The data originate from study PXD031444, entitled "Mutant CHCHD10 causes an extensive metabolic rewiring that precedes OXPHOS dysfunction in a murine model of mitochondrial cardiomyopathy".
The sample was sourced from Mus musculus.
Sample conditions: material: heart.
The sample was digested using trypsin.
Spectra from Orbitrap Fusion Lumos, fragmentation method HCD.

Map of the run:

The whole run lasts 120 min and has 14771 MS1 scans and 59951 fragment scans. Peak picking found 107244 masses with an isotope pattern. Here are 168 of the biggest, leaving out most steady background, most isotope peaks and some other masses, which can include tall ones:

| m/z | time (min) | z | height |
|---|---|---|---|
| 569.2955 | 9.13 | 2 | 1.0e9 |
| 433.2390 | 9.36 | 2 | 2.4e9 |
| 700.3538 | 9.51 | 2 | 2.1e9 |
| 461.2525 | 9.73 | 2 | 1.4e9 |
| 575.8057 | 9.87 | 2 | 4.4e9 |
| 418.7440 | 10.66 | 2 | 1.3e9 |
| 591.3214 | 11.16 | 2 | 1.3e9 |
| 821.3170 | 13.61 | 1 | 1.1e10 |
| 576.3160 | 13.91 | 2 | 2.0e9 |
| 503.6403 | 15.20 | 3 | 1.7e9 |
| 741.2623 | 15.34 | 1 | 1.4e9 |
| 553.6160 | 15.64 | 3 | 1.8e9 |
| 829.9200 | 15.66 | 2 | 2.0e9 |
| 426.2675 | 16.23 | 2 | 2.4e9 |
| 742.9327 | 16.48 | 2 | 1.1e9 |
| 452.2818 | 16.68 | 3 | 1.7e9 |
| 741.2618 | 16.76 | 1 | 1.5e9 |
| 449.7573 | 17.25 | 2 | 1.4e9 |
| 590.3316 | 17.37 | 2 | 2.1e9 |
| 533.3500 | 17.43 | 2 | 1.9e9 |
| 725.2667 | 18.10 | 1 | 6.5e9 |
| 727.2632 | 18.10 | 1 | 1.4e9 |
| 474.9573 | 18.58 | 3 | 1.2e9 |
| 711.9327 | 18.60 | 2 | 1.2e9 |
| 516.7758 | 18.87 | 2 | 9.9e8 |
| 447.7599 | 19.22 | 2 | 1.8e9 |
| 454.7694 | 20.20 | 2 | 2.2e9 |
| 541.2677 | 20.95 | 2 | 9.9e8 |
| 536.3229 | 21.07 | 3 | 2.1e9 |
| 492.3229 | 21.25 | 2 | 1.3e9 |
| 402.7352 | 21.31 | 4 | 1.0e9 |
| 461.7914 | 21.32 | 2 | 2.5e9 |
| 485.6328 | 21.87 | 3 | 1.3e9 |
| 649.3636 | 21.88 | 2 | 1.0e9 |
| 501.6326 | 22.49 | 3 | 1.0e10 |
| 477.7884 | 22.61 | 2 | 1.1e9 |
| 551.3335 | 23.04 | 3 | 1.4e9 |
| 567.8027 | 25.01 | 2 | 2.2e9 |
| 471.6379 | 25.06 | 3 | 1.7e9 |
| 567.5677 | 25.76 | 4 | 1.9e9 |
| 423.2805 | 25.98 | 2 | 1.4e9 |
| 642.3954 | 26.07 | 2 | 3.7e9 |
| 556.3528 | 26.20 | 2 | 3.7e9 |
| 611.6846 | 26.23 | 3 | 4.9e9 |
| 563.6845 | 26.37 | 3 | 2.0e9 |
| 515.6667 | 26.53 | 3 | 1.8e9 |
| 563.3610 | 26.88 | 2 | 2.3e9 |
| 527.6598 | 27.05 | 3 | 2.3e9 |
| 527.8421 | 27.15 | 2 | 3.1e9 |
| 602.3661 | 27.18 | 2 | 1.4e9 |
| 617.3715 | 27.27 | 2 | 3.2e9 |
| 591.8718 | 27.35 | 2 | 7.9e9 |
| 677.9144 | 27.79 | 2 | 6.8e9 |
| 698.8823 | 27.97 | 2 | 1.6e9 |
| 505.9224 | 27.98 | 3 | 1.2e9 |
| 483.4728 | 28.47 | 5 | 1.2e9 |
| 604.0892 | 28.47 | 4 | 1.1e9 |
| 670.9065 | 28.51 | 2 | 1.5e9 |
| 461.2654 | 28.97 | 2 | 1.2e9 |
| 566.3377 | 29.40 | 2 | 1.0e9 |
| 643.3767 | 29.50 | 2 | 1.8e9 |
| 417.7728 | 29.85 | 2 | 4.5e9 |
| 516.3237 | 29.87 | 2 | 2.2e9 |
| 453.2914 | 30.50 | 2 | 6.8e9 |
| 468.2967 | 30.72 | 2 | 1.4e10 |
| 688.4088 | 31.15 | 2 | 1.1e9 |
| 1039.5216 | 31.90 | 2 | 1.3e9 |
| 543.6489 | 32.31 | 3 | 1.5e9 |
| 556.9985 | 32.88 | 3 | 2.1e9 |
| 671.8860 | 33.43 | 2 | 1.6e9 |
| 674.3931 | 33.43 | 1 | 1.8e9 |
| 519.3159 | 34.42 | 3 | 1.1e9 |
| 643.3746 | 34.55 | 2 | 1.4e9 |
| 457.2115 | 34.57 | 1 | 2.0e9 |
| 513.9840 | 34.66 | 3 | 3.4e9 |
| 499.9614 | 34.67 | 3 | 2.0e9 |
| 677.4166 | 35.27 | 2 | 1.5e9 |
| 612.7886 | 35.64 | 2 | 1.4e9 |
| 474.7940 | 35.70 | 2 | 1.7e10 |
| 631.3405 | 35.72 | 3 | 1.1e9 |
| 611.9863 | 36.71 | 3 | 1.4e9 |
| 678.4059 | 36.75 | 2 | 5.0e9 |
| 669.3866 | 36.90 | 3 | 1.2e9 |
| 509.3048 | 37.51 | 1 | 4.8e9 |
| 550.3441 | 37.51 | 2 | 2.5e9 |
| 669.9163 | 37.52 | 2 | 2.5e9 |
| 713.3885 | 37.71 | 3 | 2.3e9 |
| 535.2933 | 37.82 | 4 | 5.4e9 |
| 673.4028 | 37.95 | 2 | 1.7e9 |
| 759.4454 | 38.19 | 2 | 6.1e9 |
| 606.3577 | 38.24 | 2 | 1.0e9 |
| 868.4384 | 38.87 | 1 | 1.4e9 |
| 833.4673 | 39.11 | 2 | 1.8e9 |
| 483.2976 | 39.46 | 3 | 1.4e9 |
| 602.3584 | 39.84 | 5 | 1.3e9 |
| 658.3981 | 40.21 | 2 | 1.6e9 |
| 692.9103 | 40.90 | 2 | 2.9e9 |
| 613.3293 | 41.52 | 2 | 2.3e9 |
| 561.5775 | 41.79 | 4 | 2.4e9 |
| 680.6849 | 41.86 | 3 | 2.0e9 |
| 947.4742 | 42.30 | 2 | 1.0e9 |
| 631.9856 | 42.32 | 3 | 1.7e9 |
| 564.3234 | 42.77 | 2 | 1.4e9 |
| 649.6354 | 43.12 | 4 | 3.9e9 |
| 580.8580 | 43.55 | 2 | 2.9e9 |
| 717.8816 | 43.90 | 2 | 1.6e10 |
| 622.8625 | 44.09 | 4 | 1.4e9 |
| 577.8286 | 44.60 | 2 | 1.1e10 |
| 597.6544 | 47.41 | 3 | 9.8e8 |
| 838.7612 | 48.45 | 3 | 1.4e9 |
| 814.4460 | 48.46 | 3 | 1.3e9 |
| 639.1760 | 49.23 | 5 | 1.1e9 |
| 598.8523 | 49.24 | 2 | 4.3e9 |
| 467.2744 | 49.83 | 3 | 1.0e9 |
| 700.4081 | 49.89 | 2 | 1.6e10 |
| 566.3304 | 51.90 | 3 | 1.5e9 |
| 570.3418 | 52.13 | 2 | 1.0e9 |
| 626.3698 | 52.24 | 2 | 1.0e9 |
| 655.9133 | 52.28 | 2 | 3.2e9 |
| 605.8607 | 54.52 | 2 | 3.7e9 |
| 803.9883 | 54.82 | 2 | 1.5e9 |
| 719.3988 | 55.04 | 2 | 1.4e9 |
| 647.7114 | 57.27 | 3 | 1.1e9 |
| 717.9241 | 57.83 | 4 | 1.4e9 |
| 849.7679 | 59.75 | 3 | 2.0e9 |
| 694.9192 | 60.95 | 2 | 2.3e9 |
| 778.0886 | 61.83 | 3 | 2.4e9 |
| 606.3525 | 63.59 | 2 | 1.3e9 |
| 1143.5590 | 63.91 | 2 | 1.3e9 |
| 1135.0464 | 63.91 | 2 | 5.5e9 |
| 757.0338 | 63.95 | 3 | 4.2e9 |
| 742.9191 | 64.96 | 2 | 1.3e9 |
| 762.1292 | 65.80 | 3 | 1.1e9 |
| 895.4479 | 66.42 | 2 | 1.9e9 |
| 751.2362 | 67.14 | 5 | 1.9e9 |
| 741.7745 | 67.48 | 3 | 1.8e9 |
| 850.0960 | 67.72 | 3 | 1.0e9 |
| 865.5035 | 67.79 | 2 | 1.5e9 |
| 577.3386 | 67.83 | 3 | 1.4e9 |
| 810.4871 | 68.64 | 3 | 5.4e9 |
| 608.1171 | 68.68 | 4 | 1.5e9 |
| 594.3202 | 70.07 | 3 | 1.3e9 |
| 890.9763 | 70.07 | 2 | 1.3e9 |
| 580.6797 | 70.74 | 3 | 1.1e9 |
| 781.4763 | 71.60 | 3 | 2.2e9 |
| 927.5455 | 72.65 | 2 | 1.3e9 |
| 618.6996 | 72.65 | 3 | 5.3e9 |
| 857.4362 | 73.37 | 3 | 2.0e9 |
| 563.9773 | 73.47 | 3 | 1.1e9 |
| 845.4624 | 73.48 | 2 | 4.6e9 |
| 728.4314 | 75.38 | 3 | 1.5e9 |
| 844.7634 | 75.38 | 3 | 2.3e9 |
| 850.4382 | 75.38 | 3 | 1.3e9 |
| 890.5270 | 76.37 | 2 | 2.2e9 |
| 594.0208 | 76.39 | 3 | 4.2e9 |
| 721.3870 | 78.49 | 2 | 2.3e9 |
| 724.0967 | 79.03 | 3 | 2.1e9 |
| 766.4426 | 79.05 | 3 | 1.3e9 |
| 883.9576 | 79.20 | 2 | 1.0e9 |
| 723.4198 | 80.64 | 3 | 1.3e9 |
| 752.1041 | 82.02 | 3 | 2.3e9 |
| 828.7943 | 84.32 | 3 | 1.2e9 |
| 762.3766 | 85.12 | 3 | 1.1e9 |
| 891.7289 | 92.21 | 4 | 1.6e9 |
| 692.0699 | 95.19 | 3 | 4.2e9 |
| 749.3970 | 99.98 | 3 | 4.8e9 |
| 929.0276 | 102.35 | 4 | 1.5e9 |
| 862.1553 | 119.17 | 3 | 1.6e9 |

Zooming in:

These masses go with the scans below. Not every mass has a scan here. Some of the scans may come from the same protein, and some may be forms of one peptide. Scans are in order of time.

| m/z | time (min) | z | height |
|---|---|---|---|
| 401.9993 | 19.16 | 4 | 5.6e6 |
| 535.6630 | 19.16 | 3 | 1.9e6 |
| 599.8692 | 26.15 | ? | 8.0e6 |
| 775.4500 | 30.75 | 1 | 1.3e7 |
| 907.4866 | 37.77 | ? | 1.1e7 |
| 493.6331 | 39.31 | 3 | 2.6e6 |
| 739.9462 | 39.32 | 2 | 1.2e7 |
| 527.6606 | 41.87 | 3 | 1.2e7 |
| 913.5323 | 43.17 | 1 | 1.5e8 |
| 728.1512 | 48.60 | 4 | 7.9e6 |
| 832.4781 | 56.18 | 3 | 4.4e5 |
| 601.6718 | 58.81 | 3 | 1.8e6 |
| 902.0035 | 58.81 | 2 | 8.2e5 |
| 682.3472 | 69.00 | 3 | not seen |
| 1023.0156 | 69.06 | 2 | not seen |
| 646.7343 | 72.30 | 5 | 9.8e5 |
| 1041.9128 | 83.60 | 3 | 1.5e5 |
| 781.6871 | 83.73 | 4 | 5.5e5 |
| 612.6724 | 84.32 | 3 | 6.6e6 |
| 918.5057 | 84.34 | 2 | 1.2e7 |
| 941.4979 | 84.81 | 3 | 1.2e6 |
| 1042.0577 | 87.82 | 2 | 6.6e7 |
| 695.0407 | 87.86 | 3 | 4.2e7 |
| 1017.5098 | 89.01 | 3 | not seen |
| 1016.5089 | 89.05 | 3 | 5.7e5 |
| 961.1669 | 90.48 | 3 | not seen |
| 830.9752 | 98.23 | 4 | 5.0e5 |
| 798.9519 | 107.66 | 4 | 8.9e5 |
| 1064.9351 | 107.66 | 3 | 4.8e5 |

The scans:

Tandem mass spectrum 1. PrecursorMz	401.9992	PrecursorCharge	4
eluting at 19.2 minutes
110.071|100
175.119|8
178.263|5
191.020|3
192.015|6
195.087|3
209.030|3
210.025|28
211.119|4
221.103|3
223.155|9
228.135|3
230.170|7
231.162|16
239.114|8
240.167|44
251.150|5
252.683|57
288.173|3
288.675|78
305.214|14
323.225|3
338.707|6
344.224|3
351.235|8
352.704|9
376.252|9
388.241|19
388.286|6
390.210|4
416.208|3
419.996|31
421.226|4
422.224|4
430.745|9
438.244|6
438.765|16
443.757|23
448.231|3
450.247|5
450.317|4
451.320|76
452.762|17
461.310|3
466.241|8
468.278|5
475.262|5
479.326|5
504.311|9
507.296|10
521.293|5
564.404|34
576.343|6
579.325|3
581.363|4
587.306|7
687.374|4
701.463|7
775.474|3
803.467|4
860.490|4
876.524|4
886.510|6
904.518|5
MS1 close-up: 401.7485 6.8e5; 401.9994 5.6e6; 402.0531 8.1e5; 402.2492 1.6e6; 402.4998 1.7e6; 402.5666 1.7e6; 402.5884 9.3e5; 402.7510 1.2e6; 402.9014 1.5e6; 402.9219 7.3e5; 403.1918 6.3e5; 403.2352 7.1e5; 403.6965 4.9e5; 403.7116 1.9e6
Annotated peaks: y1 +K(tmtpro) 451.320; y2 +I 564.404; y3 +H 701.463; y3^2+ 351.235; b1^2+ +(tmtpro)-R 231.162; b2 +N(deam) 576.343; b2^2+ 288.675; b4^2+ +GA 352.704; b5 +V 803.467; b6 +T 904.518; b6^2+ 452.762; b7^2+ +H 521.293; b4-NH3 687.374; b6-H2O 886.510; b6-H2O^2+ 443.757; a5 775.474; a6 876.524; internal TH-CO 211.119; internal TH-H2O 221.103; internal HI-CO 223.155; internal GAV 228.135; internal TH 239.114; internal HI 251.150; imm. H 110.071; tag ion 305.214
Sequences that fit:
  (tmtpro)-RN(deam)GAVTHIK(tmtpro): 99%
Source protein: Tyrosine-protein phosphatase non-receptor type 11 (Ptpn11, P35235)

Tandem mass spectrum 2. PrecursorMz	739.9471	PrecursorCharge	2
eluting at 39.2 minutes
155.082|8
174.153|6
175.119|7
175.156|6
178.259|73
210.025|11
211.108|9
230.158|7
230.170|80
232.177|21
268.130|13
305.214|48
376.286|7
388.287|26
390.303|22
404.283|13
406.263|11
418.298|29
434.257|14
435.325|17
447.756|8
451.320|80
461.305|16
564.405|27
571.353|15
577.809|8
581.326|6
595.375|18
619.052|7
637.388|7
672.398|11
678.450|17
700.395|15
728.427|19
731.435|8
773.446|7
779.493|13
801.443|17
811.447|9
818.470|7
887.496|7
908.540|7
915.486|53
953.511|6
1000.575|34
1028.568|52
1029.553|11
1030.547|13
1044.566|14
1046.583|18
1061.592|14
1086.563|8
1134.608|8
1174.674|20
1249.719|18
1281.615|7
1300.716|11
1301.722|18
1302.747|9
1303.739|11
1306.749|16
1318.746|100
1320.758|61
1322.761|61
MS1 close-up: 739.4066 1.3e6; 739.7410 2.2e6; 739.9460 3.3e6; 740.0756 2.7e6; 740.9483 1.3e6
Annotated peaks: y1 +K(tmtpro) 451.320; y2 +L 564.405; y3 +N 678.450; y4 +T 779.493; y5 +E 908.540; y6 +H(ox) 1061.592; b1 +(tmtpro)-I 418.298; b2 +H(ox) 571.353; b3 +E 700.395; b4 +T 801.443; b5 +N 915.486; b6 +L 1028.568; y6-NH3 1044.566; a1 390.303; a3 672.398; a4 773.446; a5 887.496; a6 1000.575; parent-NH3^2+ 731.435; tag ion 305.214
Sequences that fit:
  (tmtpro)-IH(ox)ETNLK(tmtpro): 90%
Source protein: Aconitate hydratase, mitochondrial (Aco2, Q99KI0)

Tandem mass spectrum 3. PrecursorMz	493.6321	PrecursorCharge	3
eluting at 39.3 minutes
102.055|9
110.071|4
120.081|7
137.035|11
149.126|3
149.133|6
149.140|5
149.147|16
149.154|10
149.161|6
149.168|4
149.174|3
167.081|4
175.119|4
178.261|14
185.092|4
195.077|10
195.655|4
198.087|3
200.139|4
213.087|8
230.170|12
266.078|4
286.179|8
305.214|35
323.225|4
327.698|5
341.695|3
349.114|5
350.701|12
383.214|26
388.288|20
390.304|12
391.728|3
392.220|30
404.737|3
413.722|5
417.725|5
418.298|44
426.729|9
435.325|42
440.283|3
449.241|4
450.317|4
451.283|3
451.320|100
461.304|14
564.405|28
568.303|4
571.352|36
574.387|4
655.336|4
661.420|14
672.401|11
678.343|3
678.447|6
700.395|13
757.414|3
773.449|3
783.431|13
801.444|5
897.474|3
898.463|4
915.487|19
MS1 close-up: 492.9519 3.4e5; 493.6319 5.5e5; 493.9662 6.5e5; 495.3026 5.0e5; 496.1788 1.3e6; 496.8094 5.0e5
The same neutral mass as scan 2, in a different charge state and at about the same time. Recurring here: that scan's b1, b2, b3, b4, b5, y1, y2 and y3.
Annotated peaks: y1 +K(tmtpro) 451.320; y2 +L 564.405; y3 +N 678.447; b1 +(tmtpro)-I 418.298; b2 +H(ox) 571.352; b2^2+ 286.179; b3 +E 700.395; b3^2+ 350.701; b4 +T 801.444; b5 +N 915.487; y3-NH3 661.420; b3-H2O^2+ 341.695; b4-H2O 783.431; b4-H2O^2+ 392.220; b5-H2O 897.474; b5-NH3 898.463; b5-H2O^2+ 449.241; a1 390.304; a3 672.401; a4 773.449; imm. E 102.055; imm. H 110.071; tag ion 305.214
Sequences that fit:
  (tmtpro)-IH(ox)ETNLK(tmtpro): 90%
Source protein: Aconitate hydratase, mitochondrial (Aco2, Q99KI0)

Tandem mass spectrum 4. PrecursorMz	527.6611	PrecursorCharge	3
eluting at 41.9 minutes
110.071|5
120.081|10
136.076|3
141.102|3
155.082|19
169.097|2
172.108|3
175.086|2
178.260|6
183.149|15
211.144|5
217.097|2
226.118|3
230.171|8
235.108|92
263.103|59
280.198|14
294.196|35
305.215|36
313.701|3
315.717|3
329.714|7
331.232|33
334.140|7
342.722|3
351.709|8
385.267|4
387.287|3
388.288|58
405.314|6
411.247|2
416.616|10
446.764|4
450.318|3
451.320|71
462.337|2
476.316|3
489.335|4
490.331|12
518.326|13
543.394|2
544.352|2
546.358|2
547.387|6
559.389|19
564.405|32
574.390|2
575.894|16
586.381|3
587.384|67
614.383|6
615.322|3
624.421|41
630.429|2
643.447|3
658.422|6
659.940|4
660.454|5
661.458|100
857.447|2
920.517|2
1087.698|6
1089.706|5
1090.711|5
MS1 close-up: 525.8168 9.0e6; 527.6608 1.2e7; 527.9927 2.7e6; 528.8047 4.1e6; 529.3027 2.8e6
Annotated peaks: y1 +K(tmtpro) 451.320; y2 +L 564.405; y3 +P 661.458; y3^2+ 331.232; y4^2+ +K(tmtpro) 547.387; y5^2+ +G 575.894; y6^2+ +P 624.421; y6^3+ 416.616; y7^2+ +A 659.940; b2 +DF 263.103; b3 +A 334.140; b6 +PGK(tmtpro) 920.517; y3-H2O 643.447; a2 235.108; internal AP-CO 141.102; internal PG 155.082; internal AP 169.097; internal PL-CO 183.149; internal PL 211.144; internal APG 226.118; internal GK(tmtpro)-CO 462.337; internal GK(tmtpro) 490.331; internal PGK(tmtpro) 587.384; internal APGK(tmtpro) 658.422; imm. F 120.081; tag ion 305.215
Sequences that fit:
  DFAPGK(tmtpro)PLK(tmtpro): 99%
Source protein: Aconitate hydratase, mitochondrial (Aco2, Q99KI0)

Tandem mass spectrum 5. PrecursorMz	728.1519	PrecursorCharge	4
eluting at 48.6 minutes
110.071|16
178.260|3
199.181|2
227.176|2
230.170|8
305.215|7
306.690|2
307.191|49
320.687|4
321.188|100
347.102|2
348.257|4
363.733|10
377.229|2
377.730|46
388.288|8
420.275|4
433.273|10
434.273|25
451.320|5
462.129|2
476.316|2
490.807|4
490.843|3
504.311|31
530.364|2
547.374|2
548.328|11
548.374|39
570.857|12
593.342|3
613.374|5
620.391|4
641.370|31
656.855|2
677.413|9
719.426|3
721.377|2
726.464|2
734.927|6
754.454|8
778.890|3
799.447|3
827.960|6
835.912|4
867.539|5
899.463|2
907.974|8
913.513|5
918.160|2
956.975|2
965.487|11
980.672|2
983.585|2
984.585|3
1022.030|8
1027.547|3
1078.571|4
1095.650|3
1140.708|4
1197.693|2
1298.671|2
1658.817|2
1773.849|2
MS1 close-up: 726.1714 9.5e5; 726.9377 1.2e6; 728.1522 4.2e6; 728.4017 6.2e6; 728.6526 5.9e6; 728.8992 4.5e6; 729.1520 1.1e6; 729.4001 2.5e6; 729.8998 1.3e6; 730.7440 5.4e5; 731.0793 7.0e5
Annotated peaks: y1 +K(tmtpro) 451.320; y2 +P 548.374; y3 +K(tmtpro) 980.672; y3^2+ 490.843; y4 +C(cam) 1140.708; y4^2+ 570.857; y5^2+ +V 620.391; y6^2+ +N 677.413; y7^2+ +D 734.927; y8^2+ +E 799.447; y9^2+ +G 827.960; y10^2+ +C(cam) 907.974; y11^2+ +D 965.487; y12^2+ +L 1022.030; y13^2+ +L 1078.571; b1 +(tmtpro)-Q 433.273; b2 +A 504.311; b3 +H 641.370; b3^2+ 321.188; b4 +I 754.454; b4^2+ 377.730; b5 +L 867.539; b5^2+ 434.273; b7 +LD 1095.650; b7^2+ 548.328; b9^2+ +C(cam)G 656.855; b10^2+ +E 721.377; b11^2+ +D 778.890; b12^2+ +N 835.912; y2-H2O 530.364; y10-NH3^2+ 899.463; y11-NH3^2+ 956.975; a2 476.316; a3 613.374; a4 726.464; internal IL-CO 199.181; internal IL 227.176; internal C(cam)GE 347.102; internal DC(cam)GE 462.129; internal C(cam)K(tmtpro) 593.342; imm. H 110.071; tag ion 305.215
Sequences that fit:
  (tmtpro)-QAHILLDC(cam)GEDNVC(cam)K(tmtpro)PK(tmtpro): 99%
Source protein: Integrin alpha-V (Itgav, P43406)

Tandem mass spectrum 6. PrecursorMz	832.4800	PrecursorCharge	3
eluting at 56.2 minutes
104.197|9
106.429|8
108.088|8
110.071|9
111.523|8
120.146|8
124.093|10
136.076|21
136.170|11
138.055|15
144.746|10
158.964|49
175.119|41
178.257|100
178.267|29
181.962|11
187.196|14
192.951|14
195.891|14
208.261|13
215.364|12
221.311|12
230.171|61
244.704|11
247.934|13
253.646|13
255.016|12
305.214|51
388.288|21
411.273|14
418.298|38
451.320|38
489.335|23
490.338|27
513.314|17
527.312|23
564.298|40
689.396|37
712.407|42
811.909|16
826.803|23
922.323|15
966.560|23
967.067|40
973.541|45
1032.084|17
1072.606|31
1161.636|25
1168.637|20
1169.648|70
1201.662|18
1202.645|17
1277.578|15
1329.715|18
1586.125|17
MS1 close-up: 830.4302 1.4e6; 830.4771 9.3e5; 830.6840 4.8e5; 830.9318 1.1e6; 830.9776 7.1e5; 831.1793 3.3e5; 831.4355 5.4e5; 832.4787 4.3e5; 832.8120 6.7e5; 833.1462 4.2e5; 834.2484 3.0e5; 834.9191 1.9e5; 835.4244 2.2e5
Annotated peaks: y1 +R 175.119; y6 689.396; y9 +GQV 973.541; y10 +V 1072.606; y11 +E 1201.662; y12 +Q 1329.715; y15^2+ +GK(tmtpro)L 966.560; b3 +(tmtpro)-GSD 564.298; b5^2+ +GK(tmtpro) 527.312; b8^2+ +LQE 712.407; b15-NH3^2+ 1032.084; parent-NH3^3+ 826.803; tag ion 305.214; y15^2+ M+1 967.067
Sequences that fit:
  (tmtpro)-GSDGK(tmtpro)LQEVGQVSVSLQR: 90%
Source protein: Integrin alpha-V (Itgav, P43406)

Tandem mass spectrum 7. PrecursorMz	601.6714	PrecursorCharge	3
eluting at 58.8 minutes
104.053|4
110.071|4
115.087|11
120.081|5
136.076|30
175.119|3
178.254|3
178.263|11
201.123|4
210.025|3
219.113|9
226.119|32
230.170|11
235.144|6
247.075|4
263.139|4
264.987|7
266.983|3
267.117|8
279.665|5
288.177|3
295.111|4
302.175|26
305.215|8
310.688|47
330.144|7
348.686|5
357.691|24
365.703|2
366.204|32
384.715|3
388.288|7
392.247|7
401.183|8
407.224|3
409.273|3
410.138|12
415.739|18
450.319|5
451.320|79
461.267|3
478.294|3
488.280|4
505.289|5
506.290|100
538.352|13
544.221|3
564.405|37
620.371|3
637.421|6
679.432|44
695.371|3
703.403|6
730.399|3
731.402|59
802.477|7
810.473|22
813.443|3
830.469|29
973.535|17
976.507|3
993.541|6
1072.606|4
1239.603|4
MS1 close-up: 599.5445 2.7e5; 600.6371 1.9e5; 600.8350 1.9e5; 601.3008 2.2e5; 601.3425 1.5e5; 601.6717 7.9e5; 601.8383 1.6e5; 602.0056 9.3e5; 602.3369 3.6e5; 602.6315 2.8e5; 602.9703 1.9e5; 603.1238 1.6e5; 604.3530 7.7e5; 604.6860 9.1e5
Annotated peaks: y1 +K(tmtpro) 451.320; y2 +I 564.405; y3 +D 679.432; y4 +M 810.473; y5 +Y 973.535; y6 +V 1072.606; b1 +(tmtpro)-S 392.247; b2 +N 506.290; b4 +PQ 731.402; b5 +V 830.469; b6 +Y 993.541; b8 +MD 1239.603; b2-H2O 488.280; b5-NH3 813.443; b6-NH3 976.507; a2 478.294; a4 703.403; a5 802.477; internal PQ 226.119; internal VY-CO 235.144; internal MD 247.075; internal VY 263.139; internal YM-CO 267.117; internal YM 295.111; internal YMD 410.138; imm. M 104.053; imm. Y 136.076; tag ion 305.215
Sequences that fit:
  (tmtpro)-SNPQVYMDIK(tmtpro): 99%
Source protein: Peptidyl-prolyl cis-trans isomerase E (Ppie, Q9QZH3)

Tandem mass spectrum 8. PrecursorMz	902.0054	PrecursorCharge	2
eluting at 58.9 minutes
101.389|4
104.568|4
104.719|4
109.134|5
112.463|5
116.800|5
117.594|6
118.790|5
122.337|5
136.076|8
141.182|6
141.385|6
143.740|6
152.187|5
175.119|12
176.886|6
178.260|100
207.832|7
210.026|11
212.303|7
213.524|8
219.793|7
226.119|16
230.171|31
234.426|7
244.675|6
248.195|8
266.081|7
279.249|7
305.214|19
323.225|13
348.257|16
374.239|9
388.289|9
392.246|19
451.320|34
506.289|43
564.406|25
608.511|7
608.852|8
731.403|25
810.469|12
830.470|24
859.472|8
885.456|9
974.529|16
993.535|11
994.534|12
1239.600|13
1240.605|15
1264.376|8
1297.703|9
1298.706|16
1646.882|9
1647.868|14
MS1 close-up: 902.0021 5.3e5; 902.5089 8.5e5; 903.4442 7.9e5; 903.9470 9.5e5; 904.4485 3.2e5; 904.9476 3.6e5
The same neutral mass as scan 7, in a different charge state and at about the same time. Shared peaks include scan 7's b2, b4, b5, b6, b8, y1, y2 and y4.
Annotated peaks: y1 +K(tmtpro) 451.320; y2 +I 564.406; y4 +MD 810.469; y8 1297.703; b1 +(tmtpro)-S 392.246; b2 +N 506.289; b4 +PQ 731.403; b5 +V 830.470; b6 +Y 993.535; b8 +MD 1239.600; imm. Y 136.076; tag ion 305.214; b6 M+1 994.534; b8 M+1 1240.605
Sequences that fit:
  (tmtpro)-SNPQVYMDIK(tmtpro): 99%
Source protein: Peptidyl-prolyl cis-trans isomerase E (Ppie, Q9QZH3)

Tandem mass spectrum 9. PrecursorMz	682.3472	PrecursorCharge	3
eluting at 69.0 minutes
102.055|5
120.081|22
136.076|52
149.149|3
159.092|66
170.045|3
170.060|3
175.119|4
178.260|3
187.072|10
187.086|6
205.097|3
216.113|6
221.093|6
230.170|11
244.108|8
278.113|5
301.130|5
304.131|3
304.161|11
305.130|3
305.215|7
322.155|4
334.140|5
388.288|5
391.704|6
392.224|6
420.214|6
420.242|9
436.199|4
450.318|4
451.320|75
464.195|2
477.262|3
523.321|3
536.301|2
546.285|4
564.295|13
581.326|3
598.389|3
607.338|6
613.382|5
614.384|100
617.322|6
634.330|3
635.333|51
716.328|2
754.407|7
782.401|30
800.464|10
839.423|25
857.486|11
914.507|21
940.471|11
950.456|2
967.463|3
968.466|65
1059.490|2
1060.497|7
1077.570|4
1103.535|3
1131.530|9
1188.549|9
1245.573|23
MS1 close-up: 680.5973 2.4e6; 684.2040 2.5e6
Annotated peaks: y1 +K(tmtpro) 451.320; y2 +Y 614.384; y3 +W 800.464; y4 +G 857.486; y5 +G 914.507; y6 +Y 1077.570; b1 +(tmtpro)-D 420.242; b2 +G 477.262; b3 +S 564.295; b4 +A 635.333; b5 +F 782.401; b6 +G 839.423; b7 +E 968.466; b8 +Y 1131.530; b9 +G 1188.549; b10 +G 1245.573; y3-NH3^2+ 392.224; b3-H2O 546.285; b4-H2O 617.322; b7-H2O 950.456; a3 536.301; a4 607.338; a5 754.407; a7 940.471; a8 1103.535; internal GE 187.072; internal FG 205.097; internal GW-CO 216.113; internal YG 221.093; internal GW 244.108; internal YGG 278.113; internal GGW 301.130; internal FGE 334.140; internal YGGW 464.195; imm. E 102.055; imm. F 120.081; imm. Y 136.076; imm. W 159.092; tag ion 305.215
Sequences that fit:
  (tmtpro)-DGSAFGEYGGWYK(tmtpro): 99%
Source protein: Kinesin light chain 1 (Klc1, O88447)

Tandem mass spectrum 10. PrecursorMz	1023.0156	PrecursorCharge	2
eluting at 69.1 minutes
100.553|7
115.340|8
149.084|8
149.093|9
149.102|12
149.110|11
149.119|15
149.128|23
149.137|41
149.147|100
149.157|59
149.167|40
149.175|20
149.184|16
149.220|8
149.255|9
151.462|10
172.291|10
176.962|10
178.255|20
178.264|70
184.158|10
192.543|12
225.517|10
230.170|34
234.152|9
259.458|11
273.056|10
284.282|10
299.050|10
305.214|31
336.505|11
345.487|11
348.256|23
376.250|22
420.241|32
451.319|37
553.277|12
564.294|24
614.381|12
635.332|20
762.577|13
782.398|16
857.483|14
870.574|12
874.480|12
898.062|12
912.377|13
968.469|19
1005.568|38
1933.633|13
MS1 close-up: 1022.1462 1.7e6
Same neutral mass as scan 9, at another charge and at about the same time. Recurring here: that scan's b1, b3, b4, b5, b7, y1, y2 and y4.
Annotated peaks: y1 +K(tmtpro) 451.319; y2 +Y 614.381; y4 +GW 857.483; b1 +(tmtpro)-D 420.241; b3 +GS 564.294; b4 +A 635.332; b5 +F 782.398; b7 +GE 968.469; tag ion 305.214
Sequences that fit:
  (tmtpro)-DGSAFGEYGGWYK(tmtpro): 99%
Source protein: Kinesin light chain 1 (Klc1, O88447)

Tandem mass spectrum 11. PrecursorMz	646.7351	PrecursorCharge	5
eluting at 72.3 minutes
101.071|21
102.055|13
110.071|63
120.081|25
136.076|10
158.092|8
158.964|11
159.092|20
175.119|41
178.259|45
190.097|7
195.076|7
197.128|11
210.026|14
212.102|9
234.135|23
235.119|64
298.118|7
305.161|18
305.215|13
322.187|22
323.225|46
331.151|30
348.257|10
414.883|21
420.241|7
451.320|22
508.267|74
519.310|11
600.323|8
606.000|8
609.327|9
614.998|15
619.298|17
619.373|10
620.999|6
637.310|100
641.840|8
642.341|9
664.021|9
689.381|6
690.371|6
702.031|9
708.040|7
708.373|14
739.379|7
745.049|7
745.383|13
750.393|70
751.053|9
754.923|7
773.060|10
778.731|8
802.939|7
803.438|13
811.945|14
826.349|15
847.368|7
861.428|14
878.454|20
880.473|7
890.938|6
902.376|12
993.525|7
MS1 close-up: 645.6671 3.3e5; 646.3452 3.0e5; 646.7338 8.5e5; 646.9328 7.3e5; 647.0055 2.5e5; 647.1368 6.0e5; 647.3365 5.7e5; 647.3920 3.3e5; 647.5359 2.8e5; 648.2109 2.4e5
Annotated peaks: y1 +R 175.119; y2 +F 322.187; y3 +W 508.267; y4 +E 637.310; y5 +I 750.393; y6 +Q 878.454; b9^2+ 641.840; b11^2+ +LL 754.923; b12^2+ +N 811.945; b13^2+ +H 880.473; b14^3+ +T 620.999; b16^3+ +FN 708.040; b17^3+ +E 751.053; y1-NH3 158.092; y2-NH3 305.161; y4-H2O 619.298; y6-NH3 861.428; b10-H2O^2+ 689.381; b12-H2O^2+ 802.939; b12-NH3^2+ 803.438; internal PN 212.102; imm. Q 101.071; imm. E 102.055; imm. H 110.071; imm. F 120.081; imm. W 159.092; tag ion 305.215; b9^2+ M+1 642.341; b16^3+ M+1 708.373
Sequences that fit:
  (tmtpro)-HPNGTQETILLNHTFNETQIEWFR: 99%
Source protein: Aconitate hydratase, mitochondrial (Aco2, Q99KI0)

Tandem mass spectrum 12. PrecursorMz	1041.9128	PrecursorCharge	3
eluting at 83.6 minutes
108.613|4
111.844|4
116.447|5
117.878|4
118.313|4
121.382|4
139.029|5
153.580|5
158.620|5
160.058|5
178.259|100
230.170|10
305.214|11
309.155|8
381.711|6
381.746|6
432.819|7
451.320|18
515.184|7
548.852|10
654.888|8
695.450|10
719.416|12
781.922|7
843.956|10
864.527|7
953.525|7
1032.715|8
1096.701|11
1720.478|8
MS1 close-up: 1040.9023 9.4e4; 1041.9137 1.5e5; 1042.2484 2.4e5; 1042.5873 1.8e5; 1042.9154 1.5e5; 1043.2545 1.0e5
Annotated peaks: y1 +K(tmtpro) 451.320; y3 +ML 695.450; y5 +EE 953.525; y12^2+ 843.956; b4 1096.701; b4^2+ 548.852; b6^2+ +PD 654.888; b7^2+ +E 719.416; internal PPN 309.155; tag ion 305.214
Sequences that fit:
  (tmtpro)-YK(tmtpro)PVPDEPPNPTNIEEMLK(tmtpro): 90%
Source protein: Tropomodulin-4 (Tmod4, Q9JLH8)

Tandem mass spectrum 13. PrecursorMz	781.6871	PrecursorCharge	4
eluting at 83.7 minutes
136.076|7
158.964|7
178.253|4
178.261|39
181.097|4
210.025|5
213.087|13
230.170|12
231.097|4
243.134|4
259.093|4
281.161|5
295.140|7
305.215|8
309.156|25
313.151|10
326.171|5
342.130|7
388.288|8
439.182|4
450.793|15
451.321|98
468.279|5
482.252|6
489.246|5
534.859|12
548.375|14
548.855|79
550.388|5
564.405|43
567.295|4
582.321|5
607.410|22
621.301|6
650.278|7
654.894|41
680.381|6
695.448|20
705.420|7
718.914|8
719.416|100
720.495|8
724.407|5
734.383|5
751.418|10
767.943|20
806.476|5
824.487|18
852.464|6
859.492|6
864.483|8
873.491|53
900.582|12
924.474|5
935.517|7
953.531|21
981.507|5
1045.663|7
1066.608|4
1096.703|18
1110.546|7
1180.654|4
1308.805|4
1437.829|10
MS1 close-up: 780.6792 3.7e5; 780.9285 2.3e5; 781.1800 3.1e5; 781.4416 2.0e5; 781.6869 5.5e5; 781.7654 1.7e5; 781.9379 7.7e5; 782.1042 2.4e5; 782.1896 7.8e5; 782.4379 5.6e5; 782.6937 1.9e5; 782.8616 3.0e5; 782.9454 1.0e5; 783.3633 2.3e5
The same neutral mass as scan 12, at another charge and at about the same time. Shared peaks include scan 12's b4, b4^2+, b6^2+, b7^2+, y1, y3 and y5.
Annotated peaks: y1 +K(tmtpro) 451.321; y2 +L 564.405; y3 +M 695.448; y4 +E 824.487; y5 +E 953.531; y6 +I 1066.608; y7 +N 1180.654; b1 +(tmtpro)-Y 468.279; b2 +K(tmtpro) 900.582; b2^2+ 450.793; b4 +PV 1096.703; b4^2+ 548.855; b6^2+ +PD 654.894; b7 +E 1437.829; b7^2+ 719.416; b8^2+ +P 767.943; b10^2+ +PN 873.491; y4-H2O 806.476; y5-H2O 935.517; y7-NH3^2+ 582.321; b10-H2O^2+ 864.483; internal PD 213.087; internal EE-CO 231.097; internal IE 243.134; internal EE 259.093; internal NPT-H2O 295.140; internal PPN 309.156; internal NPT 313.151; internal PDE 342.130; internal PDEP 439.182; internal PPNPTN 621.301; internal PDEPPN 650.278; imm. Y 136.076; tag ion 305.215
Sequences that fit:
  (tmtpro)-YK(tmtpro)PVPDEPPNPTNIEEMLK(tmtpro): 99%
Source protein: Tropomodulin-4 (Tmod4, Q9JLH8)

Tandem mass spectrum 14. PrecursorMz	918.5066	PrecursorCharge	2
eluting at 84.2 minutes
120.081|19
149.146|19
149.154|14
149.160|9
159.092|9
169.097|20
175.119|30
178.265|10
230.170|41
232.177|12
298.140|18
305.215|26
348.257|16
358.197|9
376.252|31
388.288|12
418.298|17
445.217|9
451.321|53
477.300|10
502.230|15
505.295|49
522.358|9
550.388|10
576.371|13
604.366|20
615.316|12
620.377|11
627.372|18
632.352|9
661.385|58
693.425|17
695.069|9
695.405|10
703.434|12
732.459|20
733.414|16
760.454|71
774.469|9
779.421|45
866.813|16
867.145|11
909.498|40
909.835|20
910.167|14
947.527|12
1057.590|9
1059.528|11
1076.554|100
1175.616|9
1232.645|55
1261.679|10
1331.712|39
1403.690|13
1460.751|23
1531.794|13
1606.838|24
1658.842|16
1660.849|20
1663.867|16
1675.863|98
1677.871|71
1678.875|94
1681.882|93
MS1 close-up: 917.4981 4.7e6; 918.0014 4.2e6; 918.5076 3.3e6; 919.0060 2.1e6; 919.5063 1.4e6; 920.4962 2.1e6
Annotated peaks: y1 +R 175.119; y5 632.352; y6 +F 779.421; y9 +PAE 1076.554; y10 +V 1175.616; y11 +G 1232.645; y12 +V 1331.712; y13 +E 1460.751; b1 +(tmtpro)-A 376.252; b2 +E 505.295; b3 +V 604.366; b4 +G 661.385; b5 +V 760.454; b8 +PAE 1057.590; b10 +FG 1261.679; y3-NH3 445.217; y9-NH3 1059.528; a1 348.257; a2 477.300; a3 576.371; a5 732.459; parent-H2O^2+ 909.498; internal PA 169.097; internal PAE 298.140; internal PAEFG 502.230; internal PAEFGI 615.316; imm. F 120.081; imm. W 159.092; tag ion 305.215
Sequences that fit:
  (tmtpro)-AEVGVPAEFGIWTR: 99%
Source protein: Filamin-A (Flna, Q8BTM8)

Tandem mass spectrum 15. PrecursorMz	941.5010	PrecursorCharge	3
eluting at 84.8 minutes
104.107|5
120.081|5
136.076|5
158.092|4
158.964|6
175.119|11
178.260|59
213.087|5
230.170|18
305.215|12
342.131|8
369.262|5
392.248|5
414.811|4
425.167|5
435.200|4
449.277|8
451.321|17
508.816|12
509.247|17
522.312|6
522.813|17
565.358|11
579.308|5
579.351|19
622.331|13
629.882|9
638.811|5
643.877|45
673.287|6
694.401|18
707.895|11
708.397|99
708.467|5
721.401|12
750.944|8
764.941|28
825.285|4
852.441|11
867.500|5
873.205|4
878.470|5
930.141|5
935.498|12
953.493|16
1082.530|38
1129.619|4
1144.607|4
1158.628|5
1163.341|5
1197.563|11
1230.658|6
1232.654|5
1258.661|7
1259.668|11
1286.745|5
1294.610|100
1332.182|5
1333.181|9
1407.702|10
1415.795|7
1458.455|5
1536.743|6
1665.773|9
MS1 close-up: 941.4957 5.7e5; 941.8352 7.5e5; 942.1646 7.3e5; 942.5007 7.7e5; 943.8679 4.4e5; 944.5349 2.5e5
Annotated peaks: y1 +R 175.119; y4 +GNY 509.247; y5 +I 622.331; y6 +V 721.401; y7 +M 852.441; y8 +T 953.493; y9 +E 1082.530; y10 +D 1197.563; y11 +P 1294.610; y12 +I 1407.702; y13 +E 1536.743; y14 +E 1665.773; b1^2+ +(tmtpro)-K(tmtpro) 369.262; b2^2+ +C(cam) 449.277; b3^2+ +F 522.813; b4^2+ +I 579.351; b5 +E 1286.745; b5^2+ 643.877; b6 +E 1415.795; b6^2+ 708.397; b7^2+ +I 764.941; b10^2+ +PDE 935.498; y1-NH3 158.092; y3-NH3 435.200; y11-H2O^2+ 638.811; internal PD 213.087; internal PDE 342.131; internal PDETMV 673.287; imm. F 120.081; imm. Y 136.076; tag ion 305.215
Sequences that fit:
  (tmtpro)-K(tmtpro)C(cam)FIEEIPDETMVIGNYR: 99%
Source protein: Transmembrane emp24 domain-containing protein 9 (Tmed9, Q99KF1)

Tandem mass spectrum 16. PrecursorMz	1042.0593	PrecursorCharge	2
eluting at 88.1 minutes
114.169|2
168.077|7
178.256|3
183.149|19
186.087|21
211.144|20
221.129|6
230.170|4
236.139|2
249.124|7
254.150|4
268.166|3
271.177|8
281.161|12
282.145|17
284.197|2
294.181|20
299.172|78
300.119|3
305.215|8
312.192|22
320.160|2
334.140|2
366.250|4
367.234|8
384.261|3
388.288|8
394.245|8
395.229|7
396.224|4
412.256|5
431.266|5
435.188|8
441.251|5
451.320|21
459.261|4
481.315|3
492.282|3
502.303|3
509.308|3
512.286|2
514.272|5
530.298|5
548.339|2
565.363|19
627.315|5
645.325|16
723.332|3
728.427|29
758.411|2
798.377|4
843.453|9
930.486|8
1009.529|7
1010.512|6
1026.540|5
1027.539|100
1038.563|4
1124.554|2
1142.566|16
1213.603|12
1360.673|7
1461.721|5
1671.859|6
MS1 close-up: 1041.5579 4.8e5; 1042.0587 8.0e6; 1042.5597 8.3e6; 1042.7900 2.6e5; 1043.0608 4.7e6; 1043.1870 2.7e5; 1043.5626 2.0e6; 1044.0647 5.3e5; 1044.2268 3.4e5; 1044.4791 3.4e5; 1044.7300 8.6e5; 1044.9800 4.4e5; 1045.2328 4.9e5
Annotated peaks: y1 +K(tmtpro) 451.320; y2 +N 565.363; y3 +Y 728.427; y4 +D 843.453; y5 +S 930.486; y6 +P 1027.539; y7 +D 1142.566; y8 +A 1213.603; y9 +F 1360.673; y10 +T 1461.721; y12 +PL 1671.859; b2 +QG 186.087; b3 +L 299.172; b4 +L 412.256; b5 +P 509.308; y2-NH3 548.339; y6-H2O 1009.529; y6-NH3 1010.512; y7-H2O 1124.554; b2-H2O 168.077; b3-H2O 281.161; b3-NH3 282.145; b4-H2O 394.245; b4-NH3 395.229; b5-NH3 492.282; b10-H2O 1038.563; a3 271.177; a4 384.261; a5 481.315; internal LP-CO 183.149; internal LP 211.144; internal TF-CO 221.129; internal TF 249.124; internal GLL 284.197; internal PLT-H2O 294.181; internal DPS 300.119; internal PLT 312.192; internal TFA 320.160; internal FAD 334.140; internal TFAD 435.188; internal PLTF 459.261; internal PLTFA 530.298; internal PLTFAD 645.325; tag ion 305.215
Sequences that fit:
  QGLLPLTFADPSDYNK(tmtpro): 99%
Source protein: Aconitate hydratase, mitochondrial (Aco2, Q99KI0)

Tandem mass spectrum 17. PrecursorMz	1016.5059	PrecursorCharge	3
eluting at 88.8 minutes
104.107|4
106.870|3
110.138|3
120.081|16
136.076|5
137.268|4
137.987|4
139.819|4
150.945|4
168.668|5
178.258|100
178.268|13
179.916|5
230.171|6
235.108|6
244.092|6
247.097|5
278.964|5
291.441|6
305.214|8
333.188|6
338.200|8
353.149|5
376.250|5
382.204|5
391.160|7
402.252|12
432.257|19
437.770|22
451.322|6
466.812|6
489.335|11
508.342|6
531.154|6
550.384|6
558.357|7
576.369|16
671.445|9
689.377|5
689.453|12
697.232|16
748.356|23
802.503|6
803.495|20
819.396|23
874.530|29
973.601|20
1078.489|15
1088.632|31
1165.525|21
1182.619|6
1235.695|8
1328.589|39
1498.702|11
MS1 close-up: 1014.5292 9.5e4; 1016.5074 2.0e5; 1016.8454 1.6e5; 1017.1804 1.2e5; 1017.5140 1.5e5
Annotated peaks: y3 +GTR 333.188; y4 +V 432.257; y7 +SND 748.356; y8 +A 819.396; y10 +C(cam)V 1078.489; y11 +S 1165.525; y12 +Y 1328.589; y14 +GI 1498.702; b1 +(tmtpro)-A 376.250; b2 +L 489.335; b3 +S 576.369; b4 +L 689.453; b5 +N 803.495; b6 +A 874.530; b7 +V 973.601; b8 +D 1088.632; b9 +F 1235.695; b3-H2O 558.357; b4-H2O 671.445; internal QD 244.092; internal DFQ 391.160; imm. F 120.081; imm. Y 136.076; tag ion 305.214
Sequences that fit:
  (tmtpro)-ALSLNAVDFQDAGIYSC(cam)VASNDVGTR: 99%
Source protein: Macrophage colony-stimulating factor 1 receptor (Csf1r, P09581)

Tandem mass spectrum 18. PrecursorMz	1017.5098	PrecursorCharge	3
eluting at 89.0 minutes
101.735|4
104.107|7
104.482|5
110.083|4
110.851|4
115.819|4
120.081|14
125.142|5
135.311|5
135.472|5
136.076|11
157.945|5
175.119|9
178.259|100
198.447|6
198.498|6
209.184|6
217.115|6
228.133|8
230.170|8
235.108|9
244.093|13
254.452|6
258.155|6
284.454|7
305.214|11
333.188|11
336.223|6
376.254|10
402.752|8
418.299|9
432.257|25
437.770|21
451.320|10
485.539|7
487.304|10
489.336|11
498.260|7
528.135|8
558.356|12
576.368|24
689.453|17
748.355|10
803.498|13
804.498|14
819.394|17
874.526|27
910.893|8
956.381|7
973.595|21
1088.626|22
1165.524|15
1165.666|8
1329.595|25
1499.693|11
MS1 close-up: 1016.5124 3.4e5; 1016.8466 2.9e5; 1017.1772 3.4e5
Annotated peaks: y1 +R 175.119; y3 +GT 333.188; y4 +V 432.257; y7 +SND 748.355; y8 +A 819.394; y11 +SC(cam)V 1165.524; b1 +(tmtpro)-A 376.254; b2 +L 489.336; b3 +S 576.368; b4 +L 689.453; b5 +N 803.498; b6 +A 874.526; b7 +V 973.595; b8 +D 1088.626; y2-H2O 258.155; b3-H2O 558.356; internal LN 228.133; internal QD 244.093; imm. F 120.081; imm. Y 136.076; tag ion 305.214; b5 M+1 804.498
Sequences that fit:
  (tmtpro)-ALSLNAVDFQDAGIYSC(cam)VASNDVGTR at M+3: 95%
Source protein: Macrophage colony-stimulating factor 1 receptor (Csf1r, P09581)

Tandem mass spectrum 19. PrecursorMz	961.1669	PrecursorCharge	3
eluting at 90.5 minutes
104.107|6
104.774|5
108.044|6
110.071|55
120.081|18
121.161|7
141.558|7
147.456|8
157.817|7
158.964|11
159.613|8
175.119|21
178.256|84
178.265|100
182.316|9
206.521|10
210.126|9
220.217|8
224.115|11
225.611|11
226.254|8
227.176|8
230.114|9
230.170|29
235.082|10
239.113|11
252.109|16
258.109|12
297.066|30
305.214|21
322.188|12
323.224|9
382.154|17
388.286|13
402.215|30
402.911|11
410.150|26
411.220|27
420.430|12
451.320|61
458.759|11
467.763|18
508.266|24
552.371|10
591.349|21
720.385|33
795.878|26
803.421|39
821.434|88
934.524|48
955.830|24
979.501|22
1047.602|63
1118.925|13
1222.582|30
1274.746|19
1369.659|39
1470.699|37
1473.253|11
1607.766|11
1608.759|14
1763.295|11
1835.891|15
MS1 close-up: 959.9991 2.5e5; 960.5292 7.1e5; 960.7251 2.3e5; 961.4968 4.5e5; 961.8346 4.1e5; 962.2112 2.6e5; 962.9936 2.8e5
Relative to scan 11, this peptide measures about 348.16 Da lighter. The peaks in common include that scan's y1, y2 and y3.
Annotated peaks: y1 +R 175.119; y2 +F 322.188; y3 +W 508.266; y7 979.501; y9 +NE 1222.582; y10 +F 1369.659; y11 +T 1470.699; y12 +H 1607.766; b3 +(tmtpro)-GTQ 591.349; b4 +E 720.385; b5 +T 821.434; b6 +I 934.524; b7 +L 1047.602; b9 +LN 1274.746; y12-NH3^2+ 795.878; b5-H2O 803.421; internal NH-CO 224.115; internal IL 227.176; internal TQ 230.114; internal HT 239.113; internal NH 252.109; internal QE 258.109; imm. H 110.071; imm. F 120.081; tag ion 305.214; y12 M+1 1608.759
Sequences that fit:
  (tmtpro)-GTQETILLNHTFNETQIEWFR: 99%
Source protein: Aconitate hydratase, mitochondrial (Aco2, Q99KI0)

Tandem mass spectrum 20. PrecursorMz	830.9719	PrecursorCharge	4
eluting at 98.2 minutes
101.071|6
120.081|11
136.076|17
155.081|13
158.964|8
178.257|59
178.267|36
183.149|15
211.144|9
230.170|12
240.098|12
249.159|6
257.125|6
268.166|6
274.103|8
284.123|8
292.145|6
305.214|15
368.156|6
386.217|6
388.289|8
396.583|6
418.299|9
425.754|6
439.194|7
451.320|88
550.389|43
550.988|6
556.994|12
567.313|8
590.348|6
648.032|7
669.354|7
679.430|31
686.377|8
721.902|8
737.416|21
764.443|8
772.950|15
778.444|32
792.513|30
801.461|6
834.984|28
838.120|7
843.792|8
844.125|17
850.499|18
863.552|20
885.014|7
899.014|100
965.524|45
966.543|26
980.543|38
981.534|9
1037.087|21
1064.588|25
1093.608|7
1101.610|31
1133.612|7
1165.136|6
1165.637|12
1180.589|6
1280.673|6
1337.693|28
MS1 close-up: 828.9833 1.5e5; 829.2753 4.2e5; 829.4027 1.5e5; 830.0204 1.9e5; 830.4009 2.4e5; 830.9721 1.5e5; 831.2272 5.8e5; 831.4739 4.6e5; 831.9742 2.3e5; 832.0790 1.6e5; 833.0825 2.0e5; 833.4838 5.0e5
Annotated peaks: y1 +K(tmtpro) 451.320; y2 +V 550.389; y3 +E 679.430; y4 +L 792.513; y5 +A 863.552; b10^2+ 686.377; b11^2+ +A 721.902; b12^2+ +L 778.444; b13^2+ +L 834.984; b13^3+ 556.994; b14^2+ +Q 899.014; b15^2+ +Y 980.543; b16^2+ +L 1037.087; b17^2+ +E 1101.610; b18^2+ +Q 1165.637; b20^3+ +QA 843.792; internal GP 155.081; internal PL-CO 183.149; internal PL 211.144; internal QQ 257.125; internal GPL 268.166; imm. Q 101.071; imm. Y 136.076; tag ion 305.214; b20^3+ M+1 844.125
Sequences that fit:
  (tmtpro)-KSPTGPLDRDALLQYLEQQALEVK(tmtpro): 55%
  K(tmtpro)SPTGPLDRDALLQYLEQQALEVK(tmtpro): 45%
The fragments leave the site open.
Source protein: Tropomodulin-4 (Tmod4, Q9JLH8)

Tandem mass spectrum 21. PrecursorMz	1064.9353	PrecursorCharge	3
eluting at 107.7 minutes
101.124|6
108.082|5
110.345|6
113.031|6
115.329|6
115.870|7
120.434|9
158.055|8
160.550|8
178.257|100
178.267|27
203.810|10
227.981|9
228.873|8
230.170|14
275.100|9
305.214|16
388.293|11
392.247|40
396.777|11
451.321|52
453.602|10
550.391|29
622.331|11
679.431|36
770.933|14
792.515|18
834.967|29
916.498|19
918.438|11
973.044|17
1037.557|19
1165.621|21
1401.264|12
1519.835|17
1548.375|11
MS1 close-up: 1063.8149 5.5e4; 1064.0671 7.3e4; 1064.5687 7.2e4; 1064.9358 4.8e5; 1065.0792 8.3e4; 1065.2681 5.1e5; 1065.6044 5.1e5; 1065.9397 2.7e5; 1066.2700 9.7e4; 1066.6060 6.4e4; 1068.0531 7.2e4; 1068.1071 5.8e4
Annotated peaks: y1 +K(tmtpro) 451.321; y2 +V 550.391; y3 +E 679.431; y4 +L 792.515; y22^2+ 1401.264; b1 +(tmtpro)-S 392.247; b9^2+ 622.331; b12^2+ +ALL 770.933; b13^2+ +Q 834.967; b14^2+ +Y 916.498; b15^2+ +L 973.044; b16^2+ +E 1037.557; b18^2+ +QQ 1165.621; tag ion 305.214
Sequences that fit:
  (tmtpro)-SPTGPLDRDALLQYLEQQALEVK(tmtpro): 99%
Source protein: Tropomodulin-4 (Tmod4, Q9JLH8)

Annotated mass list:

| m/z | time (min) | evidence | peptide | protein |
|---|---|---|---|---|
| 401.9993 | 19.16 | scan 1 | (tmtpro)-RN(deam)GAVTHIK(tmtpro) | Ptpn11 |
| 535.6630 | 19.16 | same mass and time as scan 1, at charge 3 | (tmtpro)-RN(deam)GAVTHIK(tmtpro) | Ptpn11 |
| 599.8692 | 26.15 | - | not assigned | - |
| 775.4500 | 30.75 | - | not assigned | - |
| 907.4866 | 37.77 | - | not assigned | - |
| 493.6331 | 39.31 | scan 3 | (tmtpro)-IH(ox)ETNLK(tmtpro) | Aco2 |
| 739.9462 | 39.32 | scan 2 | (tmtpro)-IH(ox)ETNLK(tmtpro) | Aco2 |
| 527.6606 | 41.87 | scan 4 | DFAPGK(tmtpro)PLK(tmtpro) | Aco2 |
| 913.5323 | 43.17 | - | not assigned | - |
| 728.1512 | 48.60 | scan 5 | (tmtpro)-QAHILLDC(cam)GEDNVC(cam)K(tmtpro)PK(tmtpro) | Itgav |
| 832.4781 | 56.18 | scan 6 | (tmtpro)-GSDGK(tmtpro)LQEVGQVSVSLQR | Itgav |
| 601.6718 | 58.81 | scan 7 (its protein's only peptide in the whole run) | (tmtpro)-SNPQVYMDIK(tmtpro) | Ppie (rests on one peptide) |
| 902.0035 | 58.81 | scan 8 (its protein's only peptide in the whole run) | (tmtpro)-SNPQVYMDIK(tmtpro) | Ppie (rests on one peptide) |
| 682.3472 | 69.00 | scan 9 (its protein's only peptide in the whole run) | (tmtpro)-DGSAFGEYGGWYK(tmtpro) | Klc1 (rests on one peptide) |
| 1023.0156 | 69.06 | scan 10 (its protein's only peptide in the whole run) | (tmtpro)-DGSAFGEYGGWYK(tmtpro) | Klc1 (rests on one peptide) |
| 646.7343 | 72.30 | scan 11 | (tmtpro)-HPNGTQETILLNHTFNETQIEWFR | Aco2 |
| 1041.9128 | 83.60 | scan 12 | (tmtpro)-YK(tmtpro)PVPDEPPNPTNIEEMLK(tmtpro) | Tmod4 |
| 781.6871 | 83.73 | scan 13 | (tmtpro)-YK(tmtpro)PVPDEPPNPTNIEEMLK(tmtpro) | Tmod4 |
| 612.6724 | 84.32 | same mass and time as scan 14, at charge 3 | (tmtpro)-AEVGVPAEFGIWTR | Flna |
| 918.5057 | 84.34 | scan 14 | (tmtpro)-AEVGVPAEFGIWTR | Flna |
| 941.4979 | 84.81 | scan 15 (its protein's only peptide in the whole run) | (tmtpro)-K(tmtpro)C(cam)FIEEIPDETMVIGNYR | Tmed9 (rests on one peptide) |
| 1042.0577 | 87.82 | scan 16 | QGLLPLTFADPSDYNK(tmtpro) | Aco2 |
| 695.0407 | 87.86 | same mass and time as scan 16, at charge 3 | QGLLPLTFADPSDYNK(tmtpro) | Aco2 |
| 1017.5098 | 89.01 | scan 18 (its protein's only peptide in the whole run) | (tmtpro)-ALSLNAVDFQDAGIYSC(cam)VASNDVGTR at M+3 | Csf1r (rests on one peptide) |
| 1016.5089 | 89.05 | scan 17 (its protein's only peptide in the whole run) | (tmtpro)-ALSLNAVDFQDAGIYSC(cam)VASNDVGTR | Csf1r (rests on one peptide) |
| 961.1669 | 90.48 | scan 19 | (tmtpro)-GTQETILLNHTFNETQIEWFR | Aco2 |
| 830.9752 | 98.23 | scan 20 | (tmtpro)-KSPTGPLDRDALLQYLEQQALEVK(tmtpro) (site uncertain) | Tmod4 |
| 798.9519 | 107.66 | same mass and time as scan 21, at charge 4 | (tmtpro)-SPTGPLDRDALLQYLEQQALEVK(tmtpro) | Tmod4 |
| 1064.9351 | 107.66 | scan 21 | (tmtpro)-SPTGPLDRDALLQYLEQQALEVK(tmtpro) | Tmod4 |

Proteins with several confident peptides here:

- Scans 2, 3, 4, 11, 16 and 19: 5 peptides of Aconitate hydratase, mitochondrial (Aco2, Q99KI0). These scans cover residues 694-700, 702-717, 731-739 and 744-767 of its 780 residues.
- Scans 5 and 6: 2 peptides of Integrin alpha-V (Itgav, P43406). These scans cover residues 334-351 and 619-635 of its 1044 residues.
- Scans 12, 13, 20 and 21: 3 peptides of Tropomodulin-4 (Tmod4, Q9JLH8). These scans cover residues 57-80 and 170-188 of its 345 residues.